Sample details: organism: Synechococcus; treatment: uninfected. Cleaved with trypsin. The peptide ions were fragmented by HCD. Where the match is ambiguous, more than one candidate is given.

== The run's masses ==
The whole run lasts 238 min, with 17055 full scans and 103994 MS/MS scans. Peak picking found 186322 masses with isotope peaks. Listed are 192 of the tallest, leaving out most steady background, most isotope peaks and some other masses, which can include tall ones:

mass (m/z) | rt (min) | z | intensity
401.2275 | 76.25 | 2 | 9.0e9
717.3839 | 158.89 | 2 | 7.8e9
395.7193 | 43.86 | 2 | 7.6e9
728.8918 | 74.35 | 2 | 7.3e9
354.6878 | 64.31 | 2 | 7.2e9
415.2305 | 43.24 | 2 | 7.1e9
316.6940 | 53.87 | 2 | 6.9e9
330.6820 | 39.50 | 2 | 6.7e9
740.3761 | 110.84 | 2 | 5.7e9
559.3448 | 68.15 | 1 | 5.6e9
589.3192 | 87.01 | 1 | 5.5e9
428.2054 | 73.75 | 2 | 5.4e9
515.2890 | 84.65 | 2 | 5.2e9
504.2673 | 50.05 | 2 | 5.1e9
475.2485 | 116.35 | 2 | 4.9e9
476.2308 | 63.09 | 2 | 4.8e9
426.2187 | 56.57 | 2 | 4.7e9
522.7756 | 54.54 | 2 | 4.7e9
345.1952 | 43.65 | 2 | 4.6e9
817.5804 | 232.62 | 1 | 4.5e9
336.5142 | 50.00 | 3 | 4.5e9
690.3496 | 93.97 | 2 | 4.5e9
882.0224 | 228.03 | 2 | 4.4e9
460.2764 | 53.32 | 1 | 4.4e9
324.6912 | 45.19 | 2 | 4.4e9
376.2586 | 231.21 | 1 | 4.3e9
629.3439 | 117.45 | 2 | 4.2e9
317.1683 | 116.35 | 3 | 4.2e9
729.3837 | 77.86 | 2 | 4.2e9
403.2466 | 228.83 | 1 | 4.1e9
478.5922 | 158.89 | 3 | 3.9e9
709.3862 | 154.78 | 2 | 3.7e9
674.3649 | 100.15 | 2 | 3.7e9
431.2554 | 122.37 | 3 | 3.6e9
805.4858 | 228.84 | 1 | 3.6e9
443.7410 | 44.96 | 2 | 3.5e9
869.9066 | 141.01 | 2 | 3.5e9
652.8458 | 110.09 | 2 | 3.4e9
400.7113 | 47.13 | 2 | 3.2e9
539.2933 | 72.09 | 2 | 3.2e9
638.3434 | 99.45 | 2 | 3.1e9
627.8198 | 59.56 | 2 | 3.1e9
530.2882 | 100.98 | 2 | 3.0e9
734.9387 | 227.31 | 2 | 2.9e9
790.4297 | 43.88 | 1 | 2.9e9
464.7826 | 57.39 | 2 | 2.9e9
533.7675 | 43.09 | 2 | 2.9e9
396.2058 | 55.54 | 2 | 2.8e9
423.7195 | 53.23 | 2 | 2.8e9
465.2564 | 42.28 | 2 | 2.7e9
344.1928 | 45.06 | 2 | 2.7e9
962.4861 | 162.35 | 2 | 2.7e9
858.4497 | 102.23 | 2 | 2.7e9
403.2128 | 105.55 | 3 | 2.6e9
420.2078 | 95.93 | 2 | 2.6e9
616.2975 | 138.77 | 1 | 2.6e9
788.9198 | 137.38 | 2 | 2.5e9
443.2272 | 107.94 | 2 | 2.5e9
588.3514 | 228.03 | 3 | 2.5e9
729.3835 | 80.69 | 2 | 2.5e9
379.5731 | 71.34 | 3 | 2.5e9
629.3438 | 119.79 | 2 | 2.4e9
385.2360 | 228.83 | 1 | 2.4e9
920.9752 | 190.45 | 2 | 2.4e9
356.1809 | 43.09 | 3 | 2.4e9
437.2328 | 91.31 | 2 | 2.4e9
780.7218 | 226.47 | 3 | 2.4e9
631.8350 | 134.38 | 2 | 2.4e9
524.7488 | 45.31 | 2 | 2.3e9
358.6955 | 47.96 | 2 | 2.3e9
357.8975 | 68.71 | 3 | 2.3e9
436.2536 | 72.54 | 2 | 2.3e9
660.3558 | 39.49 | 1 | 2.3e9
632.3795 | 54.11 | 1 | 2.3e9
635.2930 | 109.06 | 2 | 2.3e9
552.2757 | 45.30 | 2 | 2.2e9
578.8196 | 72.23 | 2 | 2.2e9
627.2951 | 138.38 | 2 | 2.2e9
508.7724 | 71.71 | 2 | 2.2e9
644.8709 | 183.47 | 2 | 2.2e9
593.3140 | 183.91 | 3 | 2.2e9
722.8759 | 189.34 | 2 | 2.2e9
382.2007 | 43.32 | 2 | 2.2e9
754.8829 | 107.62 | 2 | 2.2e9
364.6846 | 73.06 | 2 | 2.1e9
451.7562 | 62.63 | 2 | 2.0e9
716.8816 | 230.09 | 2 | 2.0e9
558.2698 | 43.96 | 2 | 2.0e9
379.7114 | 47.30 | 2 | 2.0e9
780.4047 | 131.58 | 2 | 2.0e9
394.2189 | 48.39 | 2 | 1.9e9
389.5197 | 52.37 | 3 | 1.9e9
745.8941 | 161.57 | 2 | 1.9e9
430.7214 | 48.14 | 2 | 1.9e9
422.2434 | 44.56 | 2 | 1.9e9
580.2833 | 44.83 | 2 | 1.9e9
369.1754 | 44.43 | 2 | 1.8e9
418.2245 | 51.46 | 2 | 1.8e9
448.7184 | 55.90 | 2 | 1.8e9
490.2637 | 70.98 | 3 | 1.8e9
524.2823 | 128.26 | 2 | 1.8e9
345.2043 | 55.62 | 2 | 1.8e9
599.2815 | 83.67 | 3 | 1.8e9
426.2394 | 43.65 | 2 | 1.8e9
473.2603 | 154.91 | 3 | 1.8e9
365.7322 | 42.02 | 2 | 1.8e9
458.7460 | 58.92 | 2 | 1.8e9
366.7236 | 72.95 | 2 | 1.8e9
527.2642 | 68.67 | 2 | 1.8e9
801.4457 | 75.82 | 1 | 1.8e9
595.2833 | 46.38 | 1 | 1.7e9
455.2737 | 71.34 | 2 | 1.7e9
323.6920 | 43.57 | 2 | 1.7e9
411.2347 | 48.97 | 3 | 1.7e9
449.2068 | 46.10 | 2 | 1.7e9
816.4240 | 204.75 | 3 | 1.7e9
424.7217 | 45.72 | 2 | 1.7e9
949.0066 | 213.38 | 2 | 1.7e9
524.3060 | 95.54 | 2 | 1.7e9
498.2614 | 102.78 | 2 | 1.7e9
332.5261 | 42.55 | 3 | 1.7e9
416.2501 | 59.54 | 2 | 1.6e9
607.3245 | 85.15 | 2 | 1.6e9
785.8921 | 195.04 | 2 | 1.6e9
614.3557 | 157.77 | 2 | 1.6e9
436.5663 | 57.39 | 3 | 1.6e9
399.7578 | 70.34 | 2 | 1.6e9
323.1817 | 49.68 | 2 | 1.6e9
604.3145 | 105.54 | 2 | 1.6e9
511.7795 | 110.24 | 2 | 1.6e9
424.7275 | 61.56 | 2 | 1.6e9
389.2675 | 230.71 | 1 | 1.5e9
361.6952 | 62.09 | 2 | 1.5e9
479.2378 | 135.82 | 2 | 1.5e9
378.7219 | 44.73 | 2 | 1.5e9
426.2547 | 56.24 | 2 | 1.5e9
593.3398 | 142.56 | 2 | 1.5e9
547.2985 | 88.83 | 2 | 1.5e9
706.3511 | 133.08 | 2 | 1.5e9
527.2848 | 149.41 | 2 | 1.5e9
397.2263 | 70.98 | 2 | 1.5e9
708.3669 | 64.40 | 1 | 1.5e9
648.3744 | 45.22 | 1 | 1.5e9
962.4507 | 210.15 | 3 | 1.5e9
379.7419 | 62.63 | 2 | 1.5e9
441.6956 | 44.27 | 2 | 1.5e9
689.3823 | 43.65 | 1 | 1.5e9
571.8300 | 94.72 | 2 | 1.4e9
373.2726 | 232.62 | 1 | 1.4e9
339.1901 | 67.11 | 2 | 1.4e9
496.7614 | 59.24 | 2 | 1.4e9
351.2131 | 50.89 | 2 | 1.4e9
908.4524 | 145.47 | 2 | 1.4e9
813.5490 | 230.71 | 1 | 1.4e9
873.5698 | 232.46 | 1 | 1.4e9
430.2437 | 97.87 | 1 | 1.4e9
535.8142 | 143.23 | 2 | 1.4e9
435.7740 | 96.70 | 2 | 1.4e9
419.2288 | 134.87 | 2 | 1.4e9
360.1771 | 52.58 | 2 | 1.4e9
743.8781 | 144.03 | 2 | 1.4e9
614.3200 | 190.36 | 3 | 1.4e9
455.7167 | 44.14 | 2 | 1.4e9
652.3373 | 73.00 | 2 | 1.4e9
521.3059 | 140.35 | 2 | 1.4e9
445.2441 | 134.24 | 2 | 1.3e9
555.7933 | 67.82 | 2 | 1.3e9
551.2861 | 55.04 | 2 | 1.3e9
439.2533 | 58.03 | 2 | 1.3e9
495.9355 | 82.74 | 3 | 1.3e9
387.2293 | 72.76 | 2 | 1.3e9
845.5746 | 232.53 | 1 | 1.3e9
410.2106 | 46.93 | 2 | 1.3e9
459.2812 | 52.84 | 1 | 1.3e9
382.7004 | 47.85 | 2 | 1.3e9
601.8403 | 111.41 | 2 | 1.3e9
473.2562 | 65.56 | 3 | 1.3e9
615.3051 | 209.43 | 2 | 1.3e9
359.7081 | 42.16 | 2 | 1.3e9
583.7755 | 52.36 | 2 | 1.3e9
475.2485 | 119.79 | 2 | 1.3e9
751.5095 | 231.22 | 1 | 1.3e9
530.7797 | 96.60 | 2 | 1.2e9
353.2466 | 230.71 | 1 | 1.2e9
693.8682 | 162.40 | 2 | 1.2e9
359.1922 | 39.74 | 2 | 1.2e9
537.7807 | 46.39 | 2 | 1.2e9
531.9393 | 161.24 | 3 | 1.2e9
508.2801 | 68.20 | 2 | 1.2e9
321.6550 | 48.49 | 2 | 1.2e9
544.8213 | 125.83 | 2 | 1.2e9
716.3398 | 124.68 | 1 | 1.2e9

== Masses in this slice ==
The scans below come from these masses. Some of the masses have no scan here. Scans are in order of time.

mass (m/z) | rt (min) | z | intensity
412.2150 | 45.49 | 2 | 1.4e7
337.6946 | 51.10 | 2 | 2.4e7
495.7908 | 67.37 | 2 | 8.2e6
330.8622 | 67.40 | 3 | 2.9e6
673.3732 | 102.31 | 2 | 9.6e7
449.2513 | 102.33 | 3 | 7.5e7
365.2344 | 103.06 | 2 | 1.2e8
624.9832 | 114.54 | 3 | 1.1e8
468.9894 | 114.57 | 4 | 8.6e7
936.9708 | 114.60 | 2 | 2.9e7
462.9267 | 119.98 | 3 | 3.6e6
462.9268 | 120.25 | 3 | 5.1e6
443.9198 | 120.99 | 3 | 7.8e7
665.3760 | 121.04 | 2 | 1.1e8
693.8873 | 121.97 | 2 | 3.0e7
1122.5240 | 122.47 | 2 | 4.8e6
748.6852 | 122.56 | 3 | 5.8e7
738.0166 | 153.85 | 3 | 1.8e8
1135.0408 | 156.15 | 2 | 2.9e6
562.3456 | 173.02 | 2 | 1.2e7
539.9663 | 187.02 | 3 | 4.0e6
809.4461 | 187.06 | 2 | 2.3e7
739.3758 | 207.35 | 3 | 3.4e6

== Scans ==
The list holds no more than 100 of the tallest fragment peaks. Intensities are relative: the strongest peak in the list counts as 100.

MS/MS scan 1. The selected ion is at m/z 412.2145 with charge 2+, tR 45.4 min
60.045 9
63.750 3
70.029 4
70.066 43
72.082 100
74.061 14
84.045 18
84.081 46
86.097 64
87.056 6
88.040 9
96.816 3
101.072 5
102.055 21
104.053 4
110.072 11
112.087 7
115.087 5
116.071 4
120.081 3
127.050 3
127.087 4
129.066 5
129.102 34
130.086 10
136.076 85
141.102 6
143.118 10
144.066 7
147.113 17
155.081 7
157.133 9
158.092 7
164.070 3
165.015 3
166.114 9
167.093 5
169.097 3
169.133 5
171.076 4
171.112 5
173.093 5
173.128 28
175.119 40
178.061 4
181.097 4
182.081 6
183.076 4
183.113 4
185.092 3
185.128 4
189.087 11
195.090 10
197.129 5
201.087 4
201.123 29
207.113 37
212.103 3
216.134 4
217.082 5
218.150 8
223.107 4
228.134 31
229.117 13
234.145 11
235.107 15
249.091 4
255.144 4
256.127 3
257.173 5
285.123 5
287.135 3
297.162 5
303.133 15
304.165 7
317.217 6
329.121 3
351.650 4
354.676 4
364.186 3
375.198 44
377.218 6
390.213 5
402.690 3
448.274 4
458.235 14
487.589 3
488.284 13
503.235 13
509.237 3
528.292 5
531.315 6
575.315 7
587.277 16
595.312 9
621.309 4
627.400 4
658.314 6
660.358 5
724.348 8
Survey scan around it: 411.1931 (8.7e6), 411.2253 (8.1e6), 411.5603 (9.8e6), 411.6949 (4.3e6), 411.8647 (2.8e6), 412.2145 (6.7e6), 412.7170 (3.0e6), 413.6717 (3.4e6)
Sequence: VEM(ox)TLSK [99%]
Fragment assignments: 60.045 immonium S; 72.082 immonium V; 74.061 immonium T; 84.045 immonium E-H2O; 84.081 immonium K-NH3; 86.097 immonium L/I; 102.055 immonium E; 104.053 immonium M; 129.102 y1-H2O; 130.086 y1-NH3; 147.113 y1; 201.123 a2; 216.134 y2-H2O; 229.117 b2; 234.145 y2; 448.274 y4; 531.315 y5-CH4SO; 595.312 y5; 660.358 y6-CH4SO; 724.348 y6

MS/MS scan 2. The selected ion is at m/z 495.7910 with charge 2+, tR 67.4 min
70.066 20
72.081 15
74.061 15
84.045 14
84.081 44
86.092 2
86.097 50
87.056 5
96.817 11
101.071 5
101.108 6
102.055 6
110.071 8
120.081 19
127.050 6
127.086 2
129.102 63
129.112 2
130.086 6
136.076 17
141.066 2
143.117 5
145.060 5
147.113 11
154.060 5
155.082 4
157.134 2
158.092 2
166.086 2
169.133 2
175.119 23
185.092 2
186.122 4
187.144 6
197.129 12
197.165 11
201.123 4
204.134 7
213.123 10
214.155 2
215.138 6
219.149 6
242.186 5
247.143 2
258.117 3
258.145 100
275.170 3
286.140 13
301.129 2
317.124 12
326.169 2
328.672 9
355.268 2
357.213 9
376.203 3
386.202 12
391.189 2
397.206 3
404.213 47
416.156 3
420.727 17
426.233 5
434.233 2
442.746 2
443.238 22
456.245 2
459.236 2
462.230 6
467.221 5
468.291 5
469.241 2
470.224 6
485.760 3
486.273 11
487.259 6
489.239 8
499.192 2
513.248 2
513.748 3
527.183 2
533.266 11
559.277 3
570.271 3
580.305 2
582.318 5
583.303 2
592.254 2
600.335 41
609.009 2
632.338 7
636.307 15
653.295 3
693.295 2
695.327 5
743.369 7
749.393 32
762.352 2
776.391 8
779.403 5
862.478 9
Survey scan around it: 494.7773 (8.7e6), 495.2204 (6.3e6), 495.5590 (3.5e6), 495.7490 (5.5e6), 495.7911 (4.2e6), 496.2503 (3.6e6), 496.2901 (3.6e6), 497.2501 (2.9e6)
Sequence: KIIFAQDR [99%]
Fragment assignments: 84.045 immonium Q-NH3; 84.081 immonium K-NH3; 86.097 immonium L/I; 101.071 immonium Q; 101.108 a1; 120.081 immonium F; 129.112 immonium R; 158.092 y1-NH3; 175.119 y1; 242.186 b2; 355.268 b3; 489.239 y4; 636.307 y5; 749.393 y6; 862.478 y7

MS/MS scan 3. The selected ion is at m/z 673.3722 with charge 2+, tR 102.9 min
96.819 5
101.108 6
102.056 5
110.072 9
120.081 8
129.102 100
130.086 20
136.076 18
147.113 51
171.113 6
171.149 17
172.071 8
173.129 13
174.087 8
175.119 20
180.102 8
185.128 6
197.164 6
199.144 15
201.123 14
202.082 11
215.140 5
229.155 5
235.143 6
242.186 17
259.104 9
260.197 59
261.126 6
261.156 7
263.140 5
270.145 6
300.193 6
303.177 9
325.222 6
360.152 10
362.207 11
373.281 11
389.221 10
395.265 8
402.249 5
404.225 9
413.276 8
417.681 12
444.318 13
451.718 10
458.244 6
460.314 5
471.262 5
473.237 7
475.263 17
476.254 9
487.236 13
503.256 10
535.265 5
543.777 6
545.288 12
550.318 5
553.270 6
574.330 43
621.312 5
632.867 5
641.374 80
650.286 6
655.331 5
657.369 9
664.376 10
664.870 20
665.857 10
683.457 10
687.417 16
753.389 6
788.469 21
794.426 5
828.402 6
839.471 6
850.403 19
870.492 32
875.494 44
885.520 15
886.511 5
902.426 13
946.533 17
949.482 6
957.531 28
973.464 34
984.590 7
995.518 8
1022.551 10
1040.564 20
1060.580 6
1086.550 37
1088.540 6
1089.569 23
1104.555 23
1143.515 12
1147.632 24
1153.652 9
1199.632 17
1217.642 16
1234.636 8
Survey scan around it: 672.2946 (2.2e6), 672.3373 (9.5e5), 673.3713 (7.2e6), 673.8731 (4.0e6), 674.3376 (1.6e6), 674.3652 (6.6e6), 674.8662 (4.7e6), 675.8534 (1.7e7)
Sequence: KLM(ox)SPEAEAILK [99%]
Fragment assignments: 101.108 a1; 102.056 immonium E; 129.102 y1-H2O; 130.086 y1-NH3; 147.113 y1; 242.186 b2; 260.197 y2; 325.222 b3-CH4SO; 373.281 y3; 389.221 b3; 444.318 y4; 451.718 b8(2+); 458.244 b4-H2O; 476.254 b4; 487.236 b9(2+); 535.265 b10-NH3(2+); 543.777 b10(2+); 641.374 precursor-CH4SO(2+); 870.492 y8; 902.426 b8; 957.531 y9; 973.464 b9; 1022.551 b10-CH4SO; 1040.564 y10-CH4SO; 1086.550 b10; 1104.555 y10; 1153.652 y11-CH4SO; 1199.632 b11; 1217.642 y11

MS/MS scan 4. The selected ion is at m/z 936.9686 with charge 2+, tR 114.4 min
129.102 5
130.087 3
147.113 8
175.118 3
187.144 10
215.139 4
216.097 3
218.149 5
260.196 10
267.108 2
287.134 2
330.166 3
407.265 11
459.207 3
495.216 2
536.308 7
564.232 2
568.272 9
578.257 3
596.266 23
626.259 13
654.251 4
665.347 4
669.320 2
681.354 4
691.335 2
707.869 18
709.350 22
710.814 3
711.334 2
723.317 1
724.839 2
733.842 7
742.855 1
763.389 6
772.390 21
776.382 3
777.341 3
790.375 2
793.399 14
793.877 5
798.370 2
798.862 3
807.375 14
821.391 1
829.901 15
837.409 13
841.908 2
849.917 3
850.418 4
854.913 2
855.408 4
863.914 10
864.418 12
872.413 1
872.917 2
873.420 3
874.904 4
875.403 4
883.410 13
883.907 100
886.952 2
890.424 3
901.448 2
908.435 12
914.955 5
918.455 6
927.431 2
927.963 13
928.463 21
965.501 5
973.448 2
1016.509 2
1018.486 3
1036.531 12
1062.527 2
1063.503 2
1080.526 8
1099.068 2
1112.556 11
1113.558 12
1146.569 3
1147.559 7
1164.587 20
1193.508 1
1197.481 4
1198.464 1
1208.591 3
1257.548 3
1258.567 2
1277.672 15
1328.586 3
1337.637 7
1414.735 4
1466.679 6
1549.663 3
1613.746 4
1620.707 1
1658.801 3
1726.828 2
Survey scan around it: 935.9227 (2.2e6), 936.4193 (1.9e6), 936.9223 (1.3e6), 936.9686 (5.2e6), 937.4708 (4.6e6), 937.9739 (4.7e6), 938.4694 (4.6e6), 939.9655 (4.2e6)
Sequence: TIDEHIQKDQEEFLK [99%]
Fragment assignments: 129.102 y1-H2O; 130.087 y1-NH3; 147.113 y1; 187.144 a2; 215.139 b2; 260.196 y2; 267.108 internal EH; 330.166 b3; 407.265 y3; 459.207 b4; 495.216 internal IDEH; 536.308 y4; 568.272 a5; 578.257 b5-H2O; 596.266 b5; 665.347 y5; 669.320 b11(2+); 681.354 a6; 691.335 b6-H2O; 707.869 y11(2+); 709.350 b6; 724.839 b12-H2O(2+); 733.842 b12(2+); 763.389 y12-H2O(2+); 772.390 y12(2+); 776.382 y6-NH3; 798.370 b13-H2O(2+); 798.862 b13-NH3(2+); 807.375 b13(2+); 821.391 y13-NH3(2+); 829.901 y13(2+); 837.409 b7; 854.913 b14-H2O(2+); 855.408 b14-NH3(2+); 863.914 b14(2+); 864.418 b14(2+) 13C; 890.424 y7-H2O; 908.435 y7; 927.963 precursor-H2O(2+); 928.463 precursor-NH3(2+); 965.501 b8; 1036.531 y8; 1062.527 b9-H2O; 1063.503 b9-NH3; 1080.526 b9; 1146.569 y9-H2O; 1147.559 y9-NH3; 1164.587 y9; 1208.591 b10; 1277.672 y10; 1337.637 b11; 1414.735 y11; 1466.679 b12; 1613.746 b13; 1658.801 y13; 1726.828 b14

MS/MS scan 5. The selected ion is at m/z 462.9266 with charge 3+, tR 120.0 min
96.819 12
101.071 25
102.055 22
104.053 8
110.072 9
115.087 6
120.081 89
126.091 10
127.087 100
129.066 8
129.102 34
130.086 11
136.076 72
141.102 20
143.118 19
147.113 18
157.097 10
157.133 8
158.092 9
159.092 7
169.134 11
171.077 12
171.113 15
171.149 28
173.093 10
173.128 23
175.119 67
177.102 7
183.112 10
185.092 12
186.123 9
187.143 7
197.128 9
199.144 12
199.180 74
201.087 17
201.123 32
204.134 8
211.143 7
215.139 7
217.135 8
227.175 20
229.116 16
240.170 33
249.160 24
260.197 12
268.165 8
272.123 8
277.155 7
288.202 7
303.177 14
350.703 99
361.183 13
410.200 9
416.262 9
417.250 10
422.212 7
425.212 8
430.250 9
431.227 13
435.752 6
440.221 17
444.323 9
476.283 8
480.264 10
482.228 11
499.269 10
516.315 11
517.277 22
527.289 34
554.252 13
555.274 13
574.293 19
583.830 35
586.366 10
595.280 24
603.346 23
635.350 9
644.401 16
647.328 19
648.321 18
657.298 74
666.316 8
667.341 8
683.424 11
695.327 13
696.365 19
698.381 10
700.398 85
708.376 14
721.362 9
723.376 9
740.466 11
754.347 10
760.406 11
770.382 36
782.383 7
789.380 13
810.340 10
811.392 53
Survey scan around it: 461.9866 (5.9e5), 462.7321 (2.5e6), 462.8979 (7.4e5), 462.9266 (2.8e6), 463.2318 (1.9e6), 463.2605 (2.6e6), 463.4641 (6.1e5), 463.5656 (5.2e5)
Sequence: (cam)-KLMSPEAEAILK [25%] or K(cam)LMSPEAEAILK [15%]
Same sequence; the site is what is uncertain.
Fragment assignments, assuming the first: 102.055 immonium E; 104.053 immonium M; 129.102 y1-H2O; 130.086 y1-NH3; 141.102 b2-H2O(2+); 147.113 y1; 186.123 b1; 187.143 y3(2+); 260.197 y2; 430.250 b3; 435.752 y8(2+); 444.323 y4; 499.269 b4-H2O; 517.277 b4; 644.401 y6

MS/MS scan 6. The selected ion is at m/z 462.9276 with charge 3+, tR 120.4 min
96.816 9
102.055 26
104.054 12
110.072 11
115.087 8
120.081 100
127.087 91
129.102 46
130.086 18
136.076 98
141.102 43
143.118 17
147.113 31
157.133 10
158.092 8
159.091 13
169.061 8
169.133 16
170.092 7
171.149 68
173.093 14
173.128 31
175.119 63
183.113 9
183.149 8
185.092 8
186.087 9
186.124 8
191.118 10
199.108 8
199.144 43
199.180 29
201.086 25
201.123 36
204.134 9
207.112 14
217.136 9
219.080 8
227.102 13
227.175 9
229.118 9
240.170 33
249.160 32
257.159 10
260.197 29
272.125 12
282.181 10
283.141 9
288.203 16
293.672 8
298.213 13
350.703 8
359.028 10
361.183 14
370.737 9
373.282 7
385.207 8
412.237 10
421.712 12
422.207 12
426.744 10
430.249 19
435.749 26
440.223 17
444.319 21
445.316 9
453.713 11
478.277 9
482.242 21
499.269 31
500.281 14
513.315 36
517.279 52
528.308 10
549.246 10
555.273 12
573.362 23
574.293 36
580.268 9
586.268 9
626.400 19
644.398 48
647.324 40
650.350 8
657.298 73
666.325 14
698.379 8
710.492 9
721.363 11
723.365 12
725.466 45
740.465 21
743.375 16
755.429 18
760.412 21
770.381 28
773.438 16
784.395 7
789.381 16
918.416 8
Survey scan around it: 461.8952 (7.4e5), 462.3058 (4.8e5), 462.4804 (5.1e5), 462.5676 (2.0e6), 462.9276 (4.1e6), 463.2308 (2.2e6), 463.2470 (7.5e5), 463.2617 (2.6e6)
Relative to scan 3, the neutral mass is about 41.03 Da heavier. Shared peaks include scan 3's y1, y2, y3 and y4. Shifted by that mass: that scan's b3 to 430.249, b4 to 517.279.
Sequence: (cam)-KLMSPEAEAILK [70%] or K(cam)LMSPEAEAILK [15%]
Same sequence; the site is what is uncertain.
Fragment assignments, assuming the first: 102.055 immonium E; 104.054 immonium M; 129.102 y1-H2O; 130.086 y1-NH3; 141.102 b2-H2O(2+); 147.113 y1; 186.124 b1; 207.112 b3-NH3(2+); 260.197 y2; 272.125 internal AEA; 282.181 b2-NH3; 298.213 internal AIL; 373.282 y3; 385.207 internal AEAI; 412.237 b3-H2O; 426.744 y8-H2O(2+); 430.249 b3; 435.749 y8(2+); 444.319 y4; 499.269 b4-H2O; 517.279 b4; 573.362 y5; 644.398 y6; 743.375 b6; 755.429 y7-H2O; 773.438 y7

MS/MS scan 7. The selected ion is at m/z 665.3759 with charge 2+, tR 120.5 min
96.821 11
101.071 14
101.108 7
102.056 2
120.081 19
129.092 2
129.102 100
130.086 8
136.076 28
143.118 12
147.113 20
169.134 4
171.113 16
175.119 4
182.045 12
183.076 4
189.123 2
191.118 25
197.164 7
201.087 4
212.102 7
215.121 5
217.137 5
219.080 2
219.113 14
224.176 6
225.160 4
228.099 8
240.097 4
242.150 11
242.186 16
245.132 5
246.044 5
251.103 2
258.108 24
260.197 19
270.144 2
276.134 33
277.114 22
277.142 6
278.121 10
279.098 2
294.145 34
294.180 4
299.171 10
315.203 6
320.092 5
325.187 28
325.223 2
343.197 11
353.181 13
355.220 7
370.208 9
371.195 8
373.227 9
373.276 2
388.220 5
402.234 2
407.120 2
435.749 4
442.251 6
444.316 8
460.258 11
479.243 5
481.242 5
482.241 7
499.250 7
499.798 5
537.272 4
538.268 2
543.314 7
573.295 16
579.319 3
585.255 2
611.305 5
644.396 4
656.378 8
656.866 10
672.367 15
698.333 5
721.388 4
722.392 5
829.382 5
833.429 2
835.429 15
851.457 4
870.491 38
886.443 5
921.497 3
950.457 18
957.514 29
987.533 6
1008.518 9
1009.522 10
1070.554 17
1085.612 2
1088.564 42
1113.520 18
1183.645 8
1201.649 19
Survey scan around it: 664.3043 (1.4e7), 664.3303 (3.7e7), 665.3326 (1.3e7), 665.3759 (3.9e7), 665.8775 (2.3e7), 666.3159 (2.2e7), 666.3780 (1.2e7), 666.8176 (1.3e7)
Against scan 3, this peptide measures about 15.99 Da lighter. Shared peaks include scan 3's b2, y1, y2, y4 and y8. Moved by the same mass, divided by the ion's charge: that scan's b3 to 373.227, b4 to 460.258, b9(2+) to 479.243, b10 to 1070.554, b11 to 1183.645.
Sequence: KLMSPEAEAILK [99%]
Fragment assignments: 101.108 a1; 102.056 immonium E; 129.102 y1-H2O; 130.086 y1-NH3; 147.113 y1; 224.176 b2-H2O; 225.160 b2-NH3; 242.186 b2; 260.197 y2; 355.220 b3-H2O; 373.227 b3; 435.749 y8(2+); 442.251 b4-H2O; 444.316 y4; 460.258 b4; 479.243 b9(2+); 611.305 internal PEAEAI; 644.396 y6; 656.866 precursor-NH3(2+); 870.491 y8; 1070.554 b10; 1088.564 y10; 1183.645 b11; 1201.649 y11

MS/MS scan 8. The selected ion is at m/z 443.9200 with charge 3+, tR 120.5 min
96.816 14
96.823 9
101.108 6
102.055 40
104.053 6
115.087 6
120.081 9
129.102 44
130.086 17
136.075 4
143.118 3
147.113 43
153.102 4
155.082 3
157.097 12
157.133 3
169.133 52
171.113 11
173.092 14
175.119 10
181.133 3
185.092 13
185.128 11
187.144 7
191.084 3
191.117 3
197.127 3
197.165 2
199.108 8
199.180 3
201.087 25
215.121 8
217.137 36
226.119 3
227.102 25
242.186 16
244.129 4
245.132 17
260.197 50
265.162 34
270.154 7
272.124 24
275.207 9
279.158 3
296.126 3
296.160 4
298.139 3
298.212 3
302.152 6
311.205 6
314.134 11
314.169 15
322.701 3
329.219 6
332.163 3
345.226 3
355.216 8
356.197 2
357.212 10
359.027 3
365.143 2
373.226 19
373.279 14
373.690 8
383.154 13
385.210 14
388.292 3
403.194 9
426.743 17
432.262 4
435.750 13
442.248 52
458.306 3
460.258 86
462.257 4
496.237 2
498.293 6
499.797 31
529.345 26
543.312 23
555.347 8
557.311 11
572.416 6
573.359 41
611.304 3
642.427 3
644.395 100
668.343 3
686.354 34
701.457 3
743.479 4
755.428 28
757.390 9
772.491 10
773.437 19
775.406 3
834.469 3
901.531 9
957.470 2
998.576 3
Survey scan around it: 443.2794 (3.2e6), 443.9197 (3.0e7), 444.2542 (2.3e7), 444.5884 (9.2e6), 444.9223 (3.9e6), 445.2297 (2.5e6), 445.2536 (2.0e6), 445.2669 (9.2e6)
The same neutral mass as scan 7, in a different charge state and at about the same time. The peaks in common include scan 7's b2, b3, b4, y1, y2, y6 and y8(2+).
Sequence: KLMSPEAEAILK [99%]
Fragment assignments: 101.108 a1; 102.055 immonium E; 104.053 immonium M; 129.102 y1-H2O; 130.086 y1-NH3; 147.113 y1; 157.097 internal SP-CO; 157.133 internal AI-CO; 173.092 internal EA-CO; 185.092 internal SP; 185.128 internal AI; 187.144 y3(2+); 199.108 internal PE-CO; 201.087 internal EA; 217.137 internal LM-CO; 227.102 internal PE; 242.186 b2; 245.132 internal LM; 260.197 y2; 270.154 b5-H2O(2+); 272.124 internal AEA; 279.158 b5(2+); 296.126 internal SPE-H2O; 296.160 internal EAI-H2O; 298.139 internal PEA; 298.212 internal AIL; 314.134 internal SPE; 314.169 internal EAI; 322.701 y6(2+); 332.163 internal LMS; 345.226 a3; 355.216 b3-H2O; 356.197 b3-NH3; 373.226 b3; 373.279 y3; 385.210 internal AEAI; 426.743 y8-H2O(2+); 432.262 a4; 435.750 y8(2+); 442.248 b4-H2O; 460.258 b4; 555.347 y5-H2O; 557.311 b5; 573.359 y5; 611.304 internal PEAEAI; 644.395 y6; 668.343 b6-H2O; 686.354 b6; 755.428 y7-H2O; 757.390 b7; 773.437 y7; 957.470 b9

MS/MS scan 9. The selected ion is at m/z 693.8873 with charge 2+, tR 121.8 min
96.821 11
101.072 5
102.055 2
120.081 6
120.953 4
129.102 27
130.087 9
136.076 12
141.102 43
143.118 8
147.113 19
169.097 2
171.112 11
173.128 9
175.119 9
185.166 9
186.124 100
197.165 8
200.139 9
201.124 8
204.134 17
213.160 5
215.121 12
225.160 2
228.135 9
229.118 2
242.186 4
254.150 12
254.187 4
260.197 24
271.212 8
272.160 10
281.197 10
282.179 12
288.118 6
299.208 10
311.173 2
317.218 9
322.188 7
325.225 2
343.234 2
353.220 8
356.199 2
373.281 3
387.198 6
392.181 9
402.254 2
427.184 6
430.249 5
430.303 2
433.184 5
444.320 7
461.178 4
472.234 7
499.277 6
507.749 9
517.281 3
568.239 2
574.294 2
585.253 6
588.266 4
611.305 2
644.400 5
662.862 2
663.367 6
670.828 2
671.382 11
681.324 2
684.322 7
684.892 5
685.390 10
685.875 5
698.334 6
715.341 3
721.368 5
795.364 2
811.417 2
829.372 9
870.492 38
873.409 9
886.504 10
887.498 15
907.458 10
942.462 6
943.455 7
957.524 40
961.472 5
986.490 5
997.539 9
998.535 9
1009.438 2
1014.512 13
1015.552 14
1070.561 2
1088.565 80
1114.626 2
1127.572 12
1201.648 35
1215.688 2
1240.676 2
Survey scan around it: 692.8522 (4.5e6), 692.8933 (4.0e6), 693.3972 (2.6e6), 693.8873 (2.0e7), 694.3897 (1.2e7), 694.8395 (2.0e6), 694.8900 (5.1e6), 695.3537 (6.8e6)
Sequence: K(cam)LMSPEAEAILK [50%] or (cam)-KLMSPEAEAILK [40%]
Same sequence; the site is what is uncertain.
Fragment assignments, assuming the first: 102.055 immonium E; 129.102 y1-H2O; 130.087 y1-NH3; 147.113 y1; 242.186 y2-H2O; 260.197 y2; 271.212 a2; 281.197 b2-H2O; 282.179 b2-NH3; 299.208 b2; 373.281 y3; 402.254 a3; 427.184 internal PEAE; 430.249 b3; 444.320 y4; 472.234 b8(2+); 507.749 b9(2+); 517.281 b4; 611.305 internal PEAEAI; 644.400 y6; 870.492 y8; 943.455 b8; 957.524 y9; 1070.561 y10-H2O; 1088.565 y10; 1127.572 b10; 1201.648 y11

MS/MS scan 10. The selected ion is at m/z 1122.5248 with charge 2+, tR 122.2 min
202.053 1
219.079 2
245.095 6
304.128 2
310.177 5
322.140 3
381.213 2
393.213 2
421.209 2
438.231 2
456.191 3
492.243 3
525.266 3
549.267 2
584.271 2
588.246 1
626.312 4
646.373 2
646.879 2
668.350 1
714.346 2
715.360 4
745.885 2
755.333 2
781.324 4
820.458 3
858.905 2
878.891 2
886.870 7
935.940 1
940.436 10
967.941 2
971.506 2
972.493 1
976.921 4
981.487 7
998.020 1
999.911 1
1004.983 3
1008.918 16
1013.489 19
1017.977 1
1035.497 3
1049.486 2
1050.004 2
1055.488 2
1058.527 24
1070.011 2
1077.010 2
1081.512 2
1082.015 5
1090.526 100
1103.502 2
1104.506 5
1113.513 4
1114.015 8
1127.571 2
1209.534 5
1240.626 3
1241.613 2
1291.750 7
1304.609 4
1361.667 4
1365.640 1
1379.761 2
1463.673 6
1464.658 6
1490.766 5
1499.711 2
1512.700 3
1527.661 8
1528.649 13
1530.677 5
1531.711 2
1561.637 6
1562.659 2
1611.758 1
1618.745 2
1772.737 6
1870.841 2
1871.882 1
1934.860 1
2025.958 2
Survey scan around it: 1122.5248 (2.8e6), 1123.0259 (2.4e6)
Sequence: AM(ox)PGM(ox)LVFRPGDANETSGAYK [99%]
Fragment assignments: 219.079 b2; 310.177 y2; 381.213 y3; 421.209 y4-NH3; 438.231 y4; 456.191 b5-CH4SO; 525.266 y5; 626.312 y6; 940.436 y9; 967.941 b19(2+); 971.506 b9-CH4SO; 981.487 y19-CH4SO(2+); 1004.983 y19-NH3(2+); 1013.489 y19(2+); 1035.497 b9; 1049.486 b20(2+); 1090.526 precursor-CH4SO(2+); 1113.513 precursor-H2O(2+); 1114.015 precursor-NH3(2+); 1209.534 y12; 1304.609 b12; 1365.640 y13; 1512.700 y14; 1611.758 y15; 1618.745 b15; 1871.882 y17; 1934.860 b19; 2025.958 y19

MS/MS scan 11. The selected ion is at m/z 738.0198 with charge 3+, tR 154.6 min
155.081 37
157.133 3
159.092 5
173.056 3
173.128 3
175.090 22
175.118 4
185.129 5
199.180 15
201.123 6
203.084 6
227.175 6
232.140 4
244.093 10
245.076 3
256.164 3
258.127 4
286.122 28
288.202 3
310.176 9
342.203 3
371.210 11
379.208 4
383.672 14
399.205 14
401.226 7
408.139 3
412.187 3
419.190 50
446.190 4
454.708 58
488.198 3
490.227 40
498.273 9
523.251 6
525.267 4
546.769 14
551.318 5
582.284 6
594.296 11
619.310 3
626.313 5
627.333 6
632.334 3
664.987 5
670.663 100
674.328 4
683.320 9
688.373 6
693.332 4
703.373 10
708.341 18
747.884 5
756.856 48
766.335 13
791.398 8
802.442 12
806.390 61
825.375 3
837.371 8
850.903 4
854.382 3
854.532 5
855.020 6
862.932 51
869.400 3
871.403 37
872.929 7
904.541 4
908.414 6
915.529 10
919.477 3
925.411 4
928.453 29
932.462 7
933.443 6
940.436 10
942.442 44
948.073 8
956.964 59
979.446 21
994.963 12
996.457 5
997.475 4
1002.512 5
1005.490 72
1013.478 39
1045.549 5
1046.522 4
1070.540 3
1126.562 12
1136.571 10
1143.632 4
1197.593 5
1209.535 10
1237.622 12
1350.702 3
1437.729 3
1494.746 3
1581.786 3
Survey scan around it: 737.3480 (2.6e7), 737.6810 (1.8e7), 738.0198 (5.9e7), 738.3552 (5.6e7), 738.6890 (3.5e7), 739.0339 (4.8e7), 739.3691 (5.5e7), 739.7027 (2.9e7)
Against scan 10, this peptide measures about 32.00 Da lighter. The peaks in common include that scan's y2, y5, y6, y9 and y12.
Sequence: AMPGMLVFRPGDANETSGAYK [99%]
Fragment assignments: 175.090 a2; 203.084 b2; 244.093 internal GDA; 286.122 internal MPG; 310.176 y2; 399.205 internal PGML; 401.226 internal FRP; 488.198 b5; 498.273 internal PGMLV; 525.267 y5; 626.313 y6; 670.663 y19(3+); 683.320 y13(2+); 756.856 y14(2+); 806.390 y15(2+); 862.932 y16(2+); 869.400 y8; 928.453 y17(2+); 940.436 y9; 956.964 y18(2+); 1005.490 y19(2+); 1209.535 y12

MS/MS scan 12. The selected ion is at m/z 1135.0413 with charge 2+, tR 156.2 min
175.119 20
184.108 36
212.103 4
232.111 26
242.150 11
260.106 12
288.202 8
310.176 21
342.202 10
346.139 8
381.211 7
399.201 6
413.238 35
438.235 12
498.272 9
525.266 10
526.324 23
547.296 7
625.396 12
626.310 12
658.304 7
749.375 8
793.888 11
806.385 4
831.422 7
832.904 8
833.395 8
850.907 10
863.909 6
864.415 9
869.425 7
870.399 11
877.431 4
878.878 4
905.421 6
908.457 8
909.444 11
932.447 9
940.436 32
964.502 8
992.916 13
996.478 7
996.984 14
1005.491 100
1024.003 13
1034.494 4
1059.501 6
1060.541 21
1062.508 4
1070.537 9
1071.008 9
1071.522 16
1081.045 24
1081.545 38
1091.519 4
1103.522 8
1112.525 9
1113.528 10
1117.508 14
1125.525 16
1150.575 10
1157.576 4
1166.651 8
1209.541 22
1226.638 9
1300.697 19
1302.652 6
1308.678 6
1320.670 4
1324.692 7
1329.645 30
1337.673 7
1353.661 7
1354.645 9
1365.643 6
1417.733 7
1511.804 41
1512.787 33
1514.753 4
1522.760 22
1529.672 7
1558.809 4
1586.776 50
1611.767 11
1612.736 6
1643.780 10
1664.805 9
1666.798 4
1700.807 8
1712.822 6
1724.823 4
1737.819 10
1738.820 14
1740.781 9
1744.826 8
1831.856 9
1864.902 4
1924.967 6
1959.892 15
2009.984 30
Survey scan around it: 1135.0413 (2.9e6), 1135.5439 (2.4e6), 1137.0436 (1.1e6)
Against scan 11, this peptide measures about 57.03 Da heavier. The peaks in common include that scan's y2, y5, y6, y9, y12, y15(2+) and y19(2+).
Sequence: (cam)-AMPGMLVFRPGDANETSGAYK [85%]
Fragment assignments: 232.111 a2; 260.106 b2; 310.176 y2; 381.211 y3; 438.235 y4; 498.272 internal PGMLV; 525.266 y5; 626.310 y6; 658.304 b6; 806.385 y15(2+); 863.909 b16-H2O(2+); 864.415 b16-NH3(2+); 940.436 y9; 996.478 y19-H2O(2+); 996.984 y19-NH3(2+); 1005.491 y19(2+); 1060.541 b9; 1062.508 y20-NH3(2+); 1071.008 y20(2+); 1157.576 b10; 1209.541 y12; 1329.645 b12; 1365.643 y13; 1514.753 b14; 1611.767 y15; 1643.780 b15; 1744.826 b16; 1831.856 b17; 1959.892 b19; 2009.984 y19

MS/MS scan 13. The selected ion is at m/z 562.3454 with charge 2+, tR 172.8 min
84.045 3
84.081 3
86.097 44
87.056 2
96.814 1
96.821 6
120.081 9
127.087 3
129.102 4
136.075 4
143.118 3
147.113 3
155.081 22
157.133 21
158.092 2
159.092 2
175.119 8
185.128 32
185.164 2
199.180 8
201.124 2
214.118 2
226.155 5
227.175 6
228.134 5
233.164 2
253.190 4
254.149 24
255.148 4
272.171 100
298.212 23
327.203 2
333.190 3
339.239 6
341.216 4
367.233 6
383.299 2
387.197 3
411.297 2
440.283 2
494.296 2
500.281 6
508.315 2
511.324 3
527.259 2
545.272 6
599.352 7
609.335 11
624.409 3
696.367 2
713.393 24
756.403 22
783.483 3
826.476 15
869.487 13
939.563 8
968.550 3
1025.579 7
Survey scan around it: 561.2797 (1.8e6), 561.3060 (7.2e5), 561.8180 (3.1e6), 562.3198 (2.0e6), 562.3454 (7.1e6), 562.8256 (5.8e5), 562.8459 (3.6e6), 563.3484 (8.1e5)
Sequence: ALLLNVIDPR [99%]
Fragment assignments: 86.097 immonium L/I; 87.056 immonium N; 157.133 a2; 158.092 y1-NH3; 175.119 y1; 185.128 b2; 199.180 internal LL-CO; 214.118 internal NV; 227.175 internal LL; 228.134 internal LN; 255.148 y2-NH3; 272.171 y2; 298.212 b3; 327.203 internal LNV; 341.216 internal LLN; 383.299 a4; 387.197 y3; 411.297 b4; 440.283 internal LLNV; 500.281 y4; 508.315 b5-NH3; 599.352 y5; 624.409 b6; 696.367 y6-NH3; 713.393 y6; 826.476 y7; 939.563 y8

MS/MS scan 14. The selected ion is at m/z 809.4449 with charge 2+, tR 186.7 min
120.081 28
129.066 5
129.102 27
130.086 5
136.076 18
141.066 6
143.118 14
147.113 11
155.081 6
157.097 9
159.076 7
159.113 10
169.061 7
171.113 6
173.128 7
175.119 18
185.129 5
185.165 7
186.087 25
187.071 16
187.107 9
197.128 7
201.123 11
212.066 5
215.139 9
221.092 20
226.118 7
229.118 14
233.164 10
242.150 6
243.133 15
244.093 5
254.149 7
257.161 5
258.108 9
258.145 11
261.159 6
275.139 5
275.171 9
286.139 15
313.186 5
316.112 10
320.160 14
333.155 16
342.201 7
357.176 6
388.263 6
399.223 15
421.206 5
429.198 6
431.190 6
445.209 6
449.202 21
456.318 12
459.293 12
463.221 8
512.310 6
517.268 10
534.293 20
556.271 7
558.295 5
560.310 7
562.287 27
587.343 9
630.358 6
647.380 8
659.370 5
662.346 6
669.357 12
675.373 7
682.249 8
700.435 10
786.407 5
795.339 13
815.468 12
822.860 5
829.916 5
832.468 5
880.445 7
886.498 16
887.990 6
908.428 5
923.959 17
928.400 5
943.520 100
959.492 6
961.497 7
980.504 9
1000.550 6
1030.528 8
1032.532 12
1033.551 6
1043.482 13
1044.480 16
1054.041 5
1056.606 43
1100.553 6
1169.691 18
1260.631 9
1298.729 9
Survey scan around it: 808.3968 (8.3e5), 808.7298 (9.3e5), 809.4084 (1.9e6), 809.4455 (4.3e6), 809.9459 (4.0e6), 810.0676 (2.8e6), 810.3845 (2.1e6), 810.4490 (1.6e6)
Sequence: YGVELIGADLQAIQK [99%]
Fragment assignments: 129.102 y1-H2O; 130.086 y1-NH3; 136.076 immonium Y; 147.113 y1; 221.092 b2; 242.150 internal IGA; 244.093 internal GAD; 257.161 y2-H2O; 258.145 y2-NH3; 275.171 y2; 286.139 internal GVE; 313.186 internal LQA; 320.160 b3; 342.201 internal VEL; 399.223 internal GVEL; 421.206 a4; 431.190 b4-H2O; 449.202 b4; 459.293 y4; 534.293 a5; 562.287 b5; 587.343 y5; 647.380 a6; 675.373 b6; 700.435 y6; 815.468 y7; 886.498 y8; 943.520 y9; 1056.606 y10; 1169.691 y11; 1298.729 y12
Probable co-eluting peptide: ADAVEVAEAVSSAELR/2 at m/z 808.91, with 175.119 y1; 187.071 b2; 258.108 b3; 357.176 b4; 662.346 y6; 961.497 y9; 1032.532 y10

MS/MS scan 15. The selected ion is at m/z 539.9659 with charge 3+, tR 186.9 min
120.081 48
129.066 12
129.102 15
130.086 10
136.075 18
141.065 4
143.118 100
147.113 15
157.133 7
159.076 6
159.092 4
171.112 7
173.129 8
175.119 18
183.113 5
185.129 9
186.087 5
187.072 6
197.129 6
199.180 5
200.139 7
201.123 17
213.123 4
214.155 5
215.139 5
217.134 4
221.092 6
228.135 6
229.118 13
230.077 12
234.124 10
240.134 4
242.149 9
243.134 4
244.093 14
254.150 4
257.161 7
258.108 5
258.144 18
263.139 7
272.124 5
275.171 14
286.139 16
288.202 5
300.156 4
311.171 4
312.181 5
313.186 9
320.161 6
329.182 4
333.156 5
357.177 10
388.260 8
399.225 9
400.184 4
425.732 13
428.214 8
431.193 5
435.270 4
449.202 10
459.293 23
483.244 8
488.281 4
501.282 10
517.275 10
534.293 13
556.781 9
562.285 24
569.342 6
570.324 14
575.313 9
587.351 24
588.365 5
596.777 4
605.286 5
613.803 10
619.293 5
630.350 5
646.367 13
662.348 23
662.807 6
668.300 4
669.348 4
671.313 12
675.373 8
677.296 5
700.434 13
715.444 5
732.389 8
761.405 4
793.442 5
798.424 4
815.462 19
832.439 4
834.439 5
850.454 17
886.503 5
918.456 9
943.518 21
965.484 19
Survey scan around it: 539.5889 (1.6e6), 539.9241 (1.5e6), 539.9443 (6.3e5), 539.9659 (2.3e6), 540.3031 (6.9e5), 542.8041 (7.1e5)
The same neutral mass as scan 14, in a different charge state and at about the same time. Shared peaks include that scan's y1, y2, y4, y5, y6, y7, y8 and y9.
Sequence: YGVELIGADLQAIQK [99%]
Fragment assignments: 129.102 y1-H2O; 130.086 y1-NH3; 136.075 immonium Y; 147.113 y1; 221.092 b2; 242.149 internal IGA; 244.093 internal GAD; 257.161 y2-H2O; 258.144 y2-NH3; 275.171 y2; 286.139 internal GVE; 300.156 internal ADL; 313.186 internal LQA; 320.161 b3; 399.225 y7-H2O(2+); 428.214 internal ADLQ; 431.193 b4-H2O; 449.202 b4; 459.293 y4; 534.293 precursor-NH3(3+); 562.285 b5; 570.324 y5-NH3; 587.351 y5; 675.373 b6; 700.434 y6; 732.389 b7; 815.462 y7; 886.503 y8; 918.456 b9; 943.518 y9
Probable co-eluting peptide: ADAVEVAEAVSSAELR/3 at m/z 539.61, with 175.119 y1; 187.072 b2; 258.108 b3; 288.202 y2; 357.177 b4; 488.281 y4; 575.313 y5; 662.348 y6

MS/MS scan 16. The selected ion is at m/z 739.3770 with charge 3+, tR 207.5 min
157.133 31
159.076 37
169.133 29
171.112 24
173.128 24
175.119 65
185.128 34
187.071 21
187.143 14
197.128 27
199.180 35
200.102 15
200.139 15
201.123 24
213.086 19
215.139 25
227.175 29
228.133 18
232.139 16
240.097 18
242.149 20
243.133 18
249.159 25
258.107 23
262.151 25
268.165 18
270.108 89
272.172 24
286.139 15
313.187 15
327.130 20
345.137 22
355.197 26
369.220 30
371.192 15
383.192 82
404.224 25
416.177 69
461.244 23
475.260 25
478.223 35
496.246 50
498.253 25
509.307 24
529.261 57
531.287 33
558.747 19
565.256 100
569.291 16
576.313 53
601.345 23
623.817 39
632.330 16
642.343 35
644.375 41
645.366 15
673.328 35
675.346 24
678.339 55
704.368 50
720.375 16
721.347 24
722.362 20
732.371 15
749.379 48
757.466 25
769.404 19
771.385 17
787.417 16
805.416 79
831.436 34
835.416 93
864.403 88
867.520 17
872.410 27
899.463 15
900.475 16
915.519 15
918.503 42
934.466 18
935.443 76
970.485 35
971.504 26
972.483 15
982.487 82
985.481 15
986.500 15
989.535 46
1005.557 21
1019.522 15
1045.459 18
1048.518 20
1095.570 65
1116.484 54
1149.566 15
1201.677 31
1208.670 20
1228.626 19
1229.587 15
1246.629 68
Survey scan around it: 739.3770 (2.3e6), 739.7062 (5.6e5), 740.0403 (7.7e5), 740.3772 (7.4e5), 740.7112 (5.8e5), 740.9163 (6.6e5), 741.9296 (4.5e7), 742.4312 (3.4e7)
Sequence: DTQALLEQAPTLADALSSESR [90%]
Fragment assignments: 175.119 y1; 258.107 internal ADA; 262.151 y2; 313.187 internal QAL; 327.130 b3-H2O; 345.137 b3; 371.192 internal LEQ; 416.177 b4; 478.223 y4; 498.253 internal PTLAD; 529.261 b5; 565.256 y5; 569.291 internal PTLADA; 623.817 y12(2+); 642.343 b6; 678.339 y6; 749.379 y7; 771.385 b7; 835.416 y16-H2O(2+); 864.403 y8; 935.443 y9; 970.485 b9; 1048.518 y10; 1149.566 y11; 1228.626 y12-H2O; 1229.587 y12-NH3; 1246.629 y12

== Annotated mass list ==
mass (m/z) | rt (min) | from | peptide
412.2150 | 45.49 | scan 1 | VEM(ox)TLSK
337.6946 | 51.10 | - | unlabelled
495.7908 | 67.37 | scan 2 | KIIFAQDR
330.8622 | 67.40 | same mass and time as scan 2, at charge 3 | KIIFAQDR
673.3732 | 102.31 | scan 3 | KLM(ox)SPEAEAILK
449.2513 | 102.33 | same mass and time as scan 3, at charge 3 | KLM(ox)SPEAEAILK
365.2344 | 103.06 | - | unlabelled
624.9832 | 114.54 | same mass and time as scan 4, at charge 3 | TIDEHIQKDQEEFLK
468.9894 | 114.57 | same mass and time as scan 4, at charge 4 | TIDEHIQKDQEEFLK
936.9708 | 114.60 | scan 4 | TIDEHIQKDQEEFLK
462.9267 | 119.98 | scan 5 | (cam)-KLMSPEAEAILK (only a guess)
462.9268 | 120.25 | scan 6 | (cam)-KLMSPEAEAILK (site uncertain)
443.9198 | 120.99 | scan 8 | KLMSPEAEAILK
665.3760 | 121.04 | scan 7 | KLMSPEAEAILK
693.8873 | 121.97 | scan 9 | K(cam)LMSPEAEAILK (site uncertain)
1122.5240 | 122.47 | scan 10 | AM(ox)PGM(ox)LVFRPGDANETSGAYK
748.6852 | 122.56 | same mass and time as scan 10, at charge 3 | AM(ox)PGM(ox)LVFRPGDANETSGAYK
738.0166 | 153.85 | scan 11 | AMPGMLVFRPGDANETSGAYK
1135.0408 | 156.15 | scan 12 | (cam)-AMPGMLVFRPGDANETSGAYK
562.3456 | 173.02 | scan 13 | ALLLNVIDPR
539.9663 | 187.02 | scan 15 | YGVELIGADLQAIQK
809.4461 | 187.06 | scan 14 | YGVELIGADLQAIQK
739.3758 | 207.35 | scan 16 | DTQALLEQAPTLADALSSESR